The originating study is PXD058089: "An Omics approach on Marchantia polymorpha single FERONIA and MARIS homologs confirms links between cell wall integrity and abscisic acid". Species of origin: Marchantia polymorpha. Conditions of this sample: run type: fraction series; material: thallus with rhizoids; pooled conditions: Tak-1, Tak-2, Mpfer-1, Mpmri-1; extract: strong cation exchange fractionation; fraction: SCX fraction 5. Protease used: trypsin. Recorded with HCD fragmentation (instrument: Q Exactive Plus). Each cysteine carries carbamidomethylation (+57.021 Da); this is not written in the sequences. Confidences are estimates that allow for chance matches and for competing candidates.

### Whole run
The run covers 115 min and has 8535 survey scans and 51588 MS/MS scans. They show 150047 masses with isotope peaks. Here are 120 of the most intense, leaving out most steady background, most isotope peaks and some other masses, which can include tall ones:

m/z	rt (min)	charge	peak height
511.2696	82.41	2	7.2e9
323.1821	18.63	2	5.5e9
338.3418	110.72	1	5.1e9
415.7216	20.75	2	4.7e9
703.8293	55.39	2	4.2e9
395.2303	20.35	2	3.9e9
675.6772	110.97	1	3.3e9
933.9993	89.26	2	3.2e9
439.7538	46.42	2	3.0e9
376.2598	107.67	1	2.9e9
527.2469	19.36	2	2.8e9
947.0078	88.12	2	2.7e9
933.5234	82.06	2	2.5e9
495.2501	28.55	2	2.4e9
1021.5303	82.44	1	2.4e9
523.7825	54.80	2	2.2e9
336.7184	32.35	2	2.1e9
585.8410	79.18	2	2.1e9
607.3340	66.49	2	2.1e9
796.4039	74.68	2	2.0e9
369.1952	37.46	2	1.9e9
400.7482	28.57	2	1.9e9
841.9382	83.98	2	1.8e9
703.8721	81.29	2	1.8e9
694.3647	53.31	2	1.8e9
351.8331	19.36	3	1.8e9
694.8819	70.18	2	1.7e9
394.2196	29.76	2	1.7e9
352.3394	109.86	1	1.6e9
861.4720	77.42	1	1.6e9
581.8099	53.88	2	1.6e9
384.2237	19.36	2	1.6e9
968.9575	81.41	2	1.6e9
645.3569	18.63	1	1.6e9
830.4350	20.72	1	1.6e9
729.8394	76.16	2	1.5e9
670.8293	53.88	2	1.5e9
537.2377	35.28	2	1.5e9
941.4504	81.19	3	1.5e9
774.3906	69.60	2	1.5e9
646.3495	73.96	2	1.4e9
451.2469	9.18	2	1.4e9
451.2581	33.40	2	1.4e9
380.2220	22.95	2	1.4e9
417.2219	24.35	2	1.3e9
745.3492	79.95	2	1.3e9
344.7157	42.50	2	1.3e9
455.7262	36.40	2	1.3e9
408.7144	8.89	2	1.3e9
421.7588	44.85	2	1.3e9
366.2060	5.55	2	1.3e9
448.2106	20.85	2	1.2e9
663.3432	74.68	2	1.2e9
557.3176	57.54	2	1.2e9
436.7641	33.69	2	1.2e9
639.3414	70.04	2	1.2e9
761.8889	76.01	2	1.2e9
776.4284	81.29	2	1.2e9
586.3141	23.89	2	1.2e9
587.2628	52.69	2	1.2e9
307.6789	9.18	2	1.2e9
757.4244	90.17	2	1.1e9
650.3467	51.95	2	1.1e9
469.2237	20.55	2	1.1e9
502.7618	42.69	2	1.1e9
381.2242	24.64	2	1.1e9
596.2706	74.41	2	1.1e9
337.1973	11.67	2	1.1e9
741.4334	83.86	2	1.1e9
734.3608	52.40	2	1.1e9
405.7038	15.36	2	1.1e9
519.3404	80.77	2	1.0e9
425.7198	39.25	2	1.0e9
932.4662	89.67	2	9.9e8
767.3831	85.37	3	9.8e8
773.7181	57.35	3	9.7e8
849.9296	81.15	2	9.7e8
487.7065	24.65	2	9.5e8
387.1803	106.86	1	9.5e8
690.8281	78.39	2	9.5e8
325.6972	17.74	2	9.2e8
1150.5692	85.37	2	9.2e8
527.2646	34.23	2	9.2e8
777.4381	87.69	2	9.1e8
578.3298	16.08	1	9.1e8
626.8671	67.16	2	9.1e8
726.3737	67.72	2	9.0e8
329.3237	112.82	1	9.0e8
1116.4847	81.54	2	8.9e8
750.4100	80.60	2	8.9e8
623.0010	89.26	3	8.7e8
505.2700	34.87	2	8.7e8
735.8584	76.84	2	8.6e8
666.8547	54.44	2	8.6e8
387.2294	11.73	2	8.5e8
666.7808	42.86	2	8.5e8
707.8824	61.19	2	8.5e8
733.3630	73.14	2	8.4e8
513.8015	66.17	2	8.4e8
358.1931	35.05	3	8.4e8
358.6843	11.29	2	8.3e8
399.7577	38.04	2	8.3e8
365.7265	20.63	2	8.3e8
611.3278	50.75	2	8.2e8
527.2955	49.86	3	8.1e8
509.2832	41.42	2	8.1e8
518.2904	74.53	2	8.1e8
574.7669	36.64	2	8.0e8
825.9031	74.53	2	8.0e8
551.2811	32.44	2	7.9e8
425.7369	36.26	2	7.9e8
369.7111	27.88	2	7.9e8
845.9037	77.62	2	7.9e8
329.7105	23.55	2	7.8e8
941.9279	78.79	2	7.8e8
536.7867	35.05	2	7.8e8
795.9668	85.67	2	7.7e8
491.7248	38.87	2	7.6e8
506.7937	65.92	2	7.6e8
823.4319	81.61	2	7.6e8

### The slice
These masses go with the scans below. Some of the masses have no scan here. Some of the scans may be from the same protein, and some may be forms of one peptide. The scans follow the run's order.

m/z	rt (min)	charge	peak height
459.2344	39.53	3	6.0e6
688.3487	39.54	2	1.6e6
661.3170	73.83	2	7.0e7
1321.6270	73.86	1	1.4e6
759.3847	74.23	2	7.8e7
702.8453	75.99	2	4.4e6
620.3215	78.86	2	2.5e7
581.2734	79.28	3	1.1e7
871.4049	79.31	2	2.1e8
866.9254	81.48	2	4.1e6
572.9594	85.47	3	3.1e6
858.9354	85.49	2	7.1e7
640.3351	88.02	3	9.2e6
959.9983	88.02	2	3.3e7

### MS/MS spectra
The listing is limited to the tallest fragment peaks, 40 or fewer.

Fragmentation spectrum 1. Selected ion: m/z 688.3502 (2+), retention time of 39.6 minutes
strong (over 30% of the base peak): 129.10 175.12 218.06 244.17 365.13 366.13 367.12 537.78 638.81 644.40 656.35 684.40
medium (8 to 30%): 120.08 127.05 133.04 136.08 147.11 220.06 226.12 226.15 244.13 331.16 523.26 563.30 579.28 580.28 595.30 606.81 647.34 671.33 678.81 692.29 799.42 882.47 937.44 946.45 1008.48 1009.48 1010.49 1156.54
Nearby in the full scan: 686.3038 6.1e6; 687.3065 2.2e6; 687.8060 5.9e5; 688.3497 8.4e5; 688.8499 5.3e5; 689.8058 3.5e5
Assignments: 175.12 is y1; 331.16 is internal-SDK; 537.78 is y9^2+; 563.30 is y10-64^2+; 595.30 is y10^2+; 606.81 is y11-64^2+; 638.81 is y11^2+; 656.35 is precursor-64^2+; 684.40 is y6; 692.29 is b6; 799.42 is y7; 882.47 is y8-64
Candidates:
1. VSDKM[+15.9949]DPAELVR 99%

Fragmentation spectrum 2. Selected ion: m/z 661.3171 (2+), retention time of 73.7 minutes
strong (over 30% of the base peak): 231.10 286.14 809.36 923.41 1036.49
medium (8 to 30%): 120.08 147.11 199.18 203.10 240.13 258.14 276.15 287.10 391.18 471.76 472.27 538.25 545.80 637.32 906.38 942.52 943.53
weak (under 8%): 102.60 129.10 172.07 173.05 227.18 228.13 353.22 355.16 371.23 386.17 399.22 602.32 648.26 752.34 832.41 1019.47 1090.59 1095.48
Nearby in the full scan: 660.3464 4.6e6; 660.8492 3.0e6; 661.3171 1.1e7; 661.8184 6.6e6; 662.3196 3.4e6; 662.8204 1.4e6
Assignments: 120.08 is immonium F; 129.10 is y1-18; 147.11 is y1; 172.07 is internal-NG; 173.05 is b2; 199.18 is internal-II-28; 227.18 is internal-II; 228.13 is internal-IN; 258.14 is a3; 276.15 is y2; 286.14 is b3; 287.10 is internal-NGD; 371.23 is a4; 386.17 is internal-NGDV; 391.18 is y3; 399.22 is b4; 538.25 is y4; 637.32 is y5; 752.34 is y6; 809.36 is y7; 906.38 is y8-17; 923.41 is y8; 1019.47 is y9-17; 1036.49 is y9
Candidates:
1. GDIINGDVFDEK 99%

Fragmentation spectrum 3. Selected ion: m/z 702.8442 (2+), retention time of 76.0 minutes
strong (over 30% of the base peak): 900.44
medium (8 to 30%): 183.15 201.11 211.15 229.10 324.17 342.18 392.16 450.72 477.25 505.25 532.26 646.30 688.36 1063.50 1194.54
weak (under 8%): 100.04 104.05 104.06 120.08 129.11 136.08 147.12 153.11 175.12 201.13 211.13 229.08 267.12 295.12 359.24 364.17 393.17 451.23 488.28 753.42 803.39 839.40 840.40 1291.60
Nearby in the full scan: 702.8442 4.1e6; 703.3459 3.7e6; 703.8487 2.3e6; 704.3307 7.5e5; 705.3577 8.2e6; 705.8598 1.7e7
Assignments: 324.17 is b3-18; 342.18 is b3; 392.16 is internal-PMY; 450.72 is y8^2+; 477.25 is a4; 488.28 is y4; 505.25 is b4; 532.26 is y9^2+; 646.30 is y11^2+; 688.36 is y6; 803.39 is y7; 900.44 is y8; 1063.50 is y9; 1194.54 is y10; 1291.60 is y11
Candidates:
1. LPMYPDAEELAR 99%

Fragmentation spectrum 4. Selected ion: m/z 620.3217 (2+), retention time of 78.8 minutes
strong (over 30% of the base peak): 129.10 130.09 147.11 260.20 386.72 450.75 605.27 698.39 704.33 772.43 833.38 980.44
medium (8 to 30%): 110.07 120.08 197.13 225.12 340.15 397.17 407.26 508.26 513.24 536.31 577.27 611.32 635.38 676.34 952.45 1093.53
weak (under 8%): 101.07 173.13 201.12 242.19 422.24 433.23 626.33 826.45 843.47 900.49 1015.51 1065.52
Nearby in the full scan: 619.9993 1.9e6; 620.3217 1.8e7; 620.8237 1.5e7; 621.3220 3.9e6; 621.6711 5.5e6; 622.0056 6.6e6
Assignments: 101.07 is immonium Q; 110.07 is immonium H; 120.08 is immonium F; 129.10 is y1-18; 130.09 is y1-17; 147.11 is y1; 197.13 is a2; 225.12 is b2; 242.19 is y2-18; 260.20 is y2; 340.15 is b3; 386.72 is y6^2+; 397.17 is b4; 407.26 is y3; 422.24 is y7^2+; 450.75 is y8^2+; 508.26 is y9^2+; 513.24 is internal-HVEF; 536.31 is y4; 577.27 is a6; 605.27 is b6; 611.32 is precursor-18^2+; 635.38 is y5; 676.34 is a7; 704.33 is b7; 772.43 is y6; 826.45 is y7-17; 833.38 is b8; 843.47 is y7; 900.49 is y8; 952.45 is a9; 980.44 is b9; 1015.51 is y9; 1093.53 is b10
Candidates:
1. [-17.0265]-QLDGAHVEFLK 99%

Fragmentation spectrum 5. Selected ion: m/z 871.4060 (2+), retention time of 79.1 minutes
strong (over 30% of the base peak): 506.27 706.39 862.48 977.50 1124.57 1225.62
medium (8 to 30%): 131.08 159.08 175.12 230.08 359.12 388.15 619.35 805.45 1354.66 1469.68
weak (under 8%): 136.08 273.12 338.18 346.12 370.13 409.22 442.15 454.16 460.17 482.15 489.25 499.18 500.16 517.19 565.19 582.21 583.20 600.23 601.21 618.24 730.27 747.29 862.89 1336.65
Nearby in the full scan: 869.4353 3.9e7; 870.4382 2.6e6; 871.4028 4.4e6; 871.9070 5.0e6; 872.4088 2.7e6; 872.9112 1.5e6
Assignments: 131.08 is a2; 136.08 is immonium Y; 159.08 is b2; 175.12 is y1; 230.08 is internal-ND; 273.12 is b3; 338.18 is y2; 346.12 is internal-DET; 359.12 is internal-NDE; 370.13 is b4-18; 388.15 is b4; 409.22 is y3; 460.17 is internal-NDET; 499.18 is b5-18; 500.16 is b5-17; 506.27 is y4; 517.19 is b5; 600.23 is b6-18; 601.21 is b6-17; 618.24 is b6; 619.35 is y5; 706.39 is y6; 747.29 is b7-18; 805.45 is y7; 862.48 is y8; 862.89 is precursor-17^2+; 977.50 is y9; 1124.57 is y10; 1225.62 is y11; 1336.65 is y12-18; 1354.66 is y12; 1469.68 is y13
Candidates:
1. SANDETFDGVSLPAYR 99%

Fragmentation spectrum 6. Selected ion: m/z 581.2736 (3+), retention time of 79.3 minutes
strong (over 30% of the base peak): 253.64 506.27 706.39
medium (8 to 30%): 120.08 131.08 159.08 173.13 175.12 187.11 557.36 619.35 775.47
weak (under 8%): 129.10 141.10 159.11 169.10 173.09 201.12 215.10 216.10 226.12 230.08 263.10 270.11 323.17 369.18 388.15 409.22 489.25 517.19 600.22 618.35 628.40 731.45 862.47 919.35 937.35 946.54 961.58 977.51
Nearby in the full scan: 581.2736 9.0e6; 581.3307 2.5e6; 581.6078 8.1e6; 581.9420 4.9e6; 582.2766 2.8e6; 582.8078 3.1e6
Same neutral mass as scan 5, in a different charge state and at about the same time. The peaks in common include that scan's b5, y1, y3, y4, y5, y6, y8 and y9.
Assignments: 120.08 is immonium F; 131.08 is a2; 141.10 is internal-PA-28; 159.08 is b2; 159.11 is internal-VS-28; 169.10 is internal-PA; 173.13 is internal-SL-28; 175.12 is y1; 187.11 is internal-VS; 201.12 is internal-SL; 230.08 is internal-ND; 253.64 is y4^2+; 263.10 is internal-FD; 388.15 is b4; 409.22 is y3; 489.25 is y4-17; 506.27 is y4; 517.19 is b5; 600.22 is b6-18; 619.35 is y5; 706.39 is y6; 862.47 is y8; 919.35 is b9-18; 937.35 is b9; 977.51 is y9
Candidates:
1. SANDETFDGVSLPAYR 99%

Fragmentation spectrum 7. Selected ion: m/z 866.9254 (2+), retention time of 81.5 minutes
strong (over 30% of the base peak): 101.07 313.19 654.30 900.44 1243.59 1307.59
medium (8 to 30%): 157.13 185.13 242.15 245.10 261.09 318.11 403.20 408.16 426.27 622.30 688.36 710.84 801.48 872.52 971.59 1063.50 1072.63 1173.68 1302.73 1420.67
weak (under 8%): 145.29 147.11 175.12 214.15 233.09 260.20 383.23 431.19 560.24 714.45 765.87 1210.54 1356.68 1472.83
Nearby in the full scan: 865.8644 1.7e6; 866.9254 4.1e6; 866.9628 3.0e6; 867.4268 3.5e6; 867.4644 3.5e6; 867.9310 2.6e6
Compared with scan 3, this peptide measures about 328.16 Da heavier. The peaks in common include that scan's y6, y8 and y9.
Assignments: 101.07 is immonium Q; 157.13 is a2; 175.12 is y1; 185.13 is b2; 214.15 is internal-LQ-28; 242.15 is internal-LQ; 245.10 is internal-PM[+15.9949]; 313.19 is b3; 408.16 is internal-PM[+15.9949]Y; 426.27 is b4; 622.30 is y11-64^2+; 654.30 is y11^2+; 688.36 is y6; 710.84 is y12^2+; 765.87 is y13-18^2+; 900.44 is y8; 1063.50 is y9; 1210.54 is y10; 1243.59 is y11-64; 1307.59 is y11; 1356.68 is y12-64; 1420.67 is y12
Candidates:
1. ALQLPM[+15.9949]YPDAEELAR 90%

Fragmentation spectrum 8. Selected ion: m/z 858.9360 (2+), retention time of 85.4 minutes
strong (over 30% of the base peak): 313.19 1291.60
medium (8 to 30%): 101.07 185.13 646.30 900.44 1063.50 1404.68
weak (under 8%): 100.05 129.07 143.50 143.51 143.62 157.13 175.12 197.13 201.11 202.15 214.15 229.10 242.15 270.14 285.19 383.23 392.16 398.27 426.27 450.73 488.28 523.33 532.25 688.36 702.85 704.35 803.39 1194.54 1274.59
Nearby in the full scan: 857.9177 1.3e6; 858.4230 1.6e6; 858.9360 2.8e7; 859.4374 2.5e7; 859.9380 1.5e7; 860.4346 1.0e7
Relative to scan 7, the neutral mass is about 15.98 Da lighter. The peaks in common include that scan's b2, b3, b4, y1, y6, y8 and y9. Shifted by that mass, divided by the ion's charge: that scan's y10 to 1194.54, y11 to 1291.60, y11^2+ to 646.30, y12 to 1404.68, y12^2+ to 702.85.
Assignments: 101.07 is immonium Q; 157.13 is a2; 175.12 is y1; 185.13 is b2; 201.11 is internal-PM-28; 214.15 is internal-LQ-28; 229.10 is internal-PM; 242.15 is internal-LQ; 285.19 is a3; 313.19 is b3; 392.16 is internal-PMY; 398.27 is a4; 426.27 is b4; 450.73 is y8^2+; 488.28 is y4; 523.33 is b5; 532.25 is y9^2+; 646.30 is y11^2+; 688.36 is y6; 702.85 is y12^2+; 803.39 is y7; 900.44 is y8; 1063.50 is y9; 1194.54 is y10; 1291.60 is y11; 1404.68 is y12
Candidates:
1. ALQLPMYPDAEELAR 99%

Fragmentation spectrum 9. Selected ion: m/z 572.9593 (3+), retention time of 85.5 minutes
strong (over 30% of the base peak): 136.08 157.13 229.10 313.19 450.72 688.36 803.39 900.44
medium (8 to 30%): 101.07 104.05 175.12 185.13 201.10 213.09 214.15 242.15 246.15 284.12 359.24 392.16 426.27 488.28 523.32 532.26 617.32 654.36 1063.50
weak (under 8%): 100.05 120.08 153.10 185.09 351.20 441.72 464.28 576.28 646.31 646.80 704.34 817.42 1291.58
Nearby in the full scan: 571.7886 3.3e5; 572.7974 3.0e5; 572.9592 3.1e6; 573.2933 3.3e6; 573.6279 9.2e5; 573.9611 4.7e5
Same neutral mass as scan 8, at another charge and at about the same time. Recurring here: scan 8's y6, y7, y8, y8^2+, y9, y9^2+, y11 and y11^2+.
Assignments: 101.07 is immonium Q; 104.05 is immonium M; 136.08 is immonium Y; 157.13 is a2; 175.12 is y1; 185.09 is internal-PD-28; 185.13 is b2; 201.10 is internal-PM-28; 213.09 is internal-PD; 214.15 is internal-LQ-28; 229.10 is internal-PM; 242.15 is internal-LQ; 246.15 is y2; 284.12 is internal-PDA; 313.19 is b3; 359.24 is y3; 392.16 is internal-PMY; 426.27 is b4; 441.72 is y8-18^2+; 450.72 is y8^2+; 488.28 is y4; 523.32 is b5; 532.26 is y9^2+; 617.32 is y5; 646.31 is y11^2+; 654.36 is b6; 688.36 is y6; 803.39 is y7; 817.42 is b7; 900.44 is y8; 1063.50 is y9; 1291.58 is y11
Candidates:
1. ALQLPMYPDAEELAR 99%

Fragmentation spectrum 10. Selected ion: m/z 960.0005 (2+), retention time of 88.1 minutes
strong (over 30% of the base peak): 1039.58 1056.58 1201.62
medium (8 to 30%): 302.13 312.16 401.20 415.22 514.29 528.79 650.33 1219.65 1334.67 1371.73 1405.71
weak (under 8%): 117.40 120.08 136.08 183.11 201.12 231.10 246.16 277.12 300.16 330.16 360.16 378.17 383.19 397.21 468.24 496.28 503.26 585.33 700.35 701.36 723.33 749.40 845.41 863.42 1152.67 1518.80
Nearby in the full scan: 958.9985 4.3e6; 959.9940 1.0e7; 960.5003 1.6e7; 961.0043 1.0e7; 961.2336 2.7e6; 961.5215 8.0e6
Assignments: 120.08 is immonium F; 136.08 is immonium Y; 183.11 is b2-18; 201.12 is b2; 231.10 is internal-TE; 246.16 is y2; 300.16 is internal-LAD; 302.13 is internal-TEA; 312.16 is b3-18; 330.16 is b3; 383.19 is b4-18; 401.20 is b4; 415.22 is internal-TEAL; 496.28 is b5-18; 503.26 is y5; 528.79 is y10^2+; 585.33 is b6; 650.33 is y6; 700.35 is b7; 749.40 is y7; 845.41 is b8-18; 863.42 is b8; 1056.58 is y10; 1219.65 is y11; 1334.67 is y12; 1405.71 is y13; 1518.80 is y14
Candidates:
1. VTEALADYPPLVFAGEAR 99%

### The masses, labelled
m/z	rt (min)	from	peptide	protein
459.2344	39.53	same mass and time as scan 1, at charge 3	VSDKM[+15.9949]DPAELVR	Phospho-2-dehydro-3-deoxyheptonate aldolase (A0A176WRX1)
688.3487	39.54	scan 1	VSDKM[+15.9949]DPAELVR	Phospho-2-dehydro-3-deoxyheptonate aldolase (A0A176WRX1)
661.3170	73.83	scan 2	GDIINGDVFDEK	Phospho-2-dehydro-3-deoxyheptonate aldolase (A0A176WRX1)
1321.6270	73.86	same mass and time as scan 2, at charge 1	GDIINGDVFDEK	Phospho-2-dehydro-3-deoxyheptonate aldolase (A0A176WRX1)
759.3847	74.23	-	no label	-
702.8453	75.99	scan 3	LPMYPDAEELAR	Phospho-2-dehydro-3-deoxyheptonate aldolase (A0A176WRX1)
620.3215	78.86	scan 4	[-17.0265]-QLDGAHVEFLK	Phospho-2-dehydro-3-deoxyheptonate aldolase (A0A176WRX1)
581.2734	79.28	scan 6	SANDETFDGVSLPAYR	Phospho-2-dehydro-3-deoxyheptonate aldolase (A0A176WRX1)
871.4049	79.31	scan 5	SANDETFDGVSLPAYR	Phospho-2-dehydro-3-deoxyheptonate aldolase (A0A176WRX1)
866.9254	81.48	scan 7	ALQLPM[+15.9949]YPDAEELAR	Phospho-2-dehydro-3-deoxyheptonate aldolase (A0A176WRX1)
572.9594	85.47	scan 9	ALQLPMYPDAEELAR	Phospho-2-dehydro-3-deoxyheptonate aldolase (A0A176WRX1)
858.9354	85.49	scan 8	ALQLPMYPDAEELAR	Phospho-2-dehydro-3-deoxyheptonate aldolase (A0A176WRX1)
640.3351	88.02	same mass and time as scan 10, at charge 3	VTEALADYPPLVFAGEAR	Phospho-2-dehydro-3-deoxyheptonate aldolase (A0A176WRX1)
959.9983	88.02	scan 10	VTEALADYPPLVFAGEAR	Phospho-2-dehydro-3-deoxyheptonate aldolase (A0A176WRX1)

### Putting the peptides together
- Scans 1, 2, 3, 4, 5, 6, 7, 8, 9 and 10: 7 peptides of Phospho-2-dehydro-3-deoxyheptonate aldolase (AXG93_4346s1040, A0A176WRX1). These scans cover residues 92-124, 195-222, 347-357 and 367-378 of its 538 residues.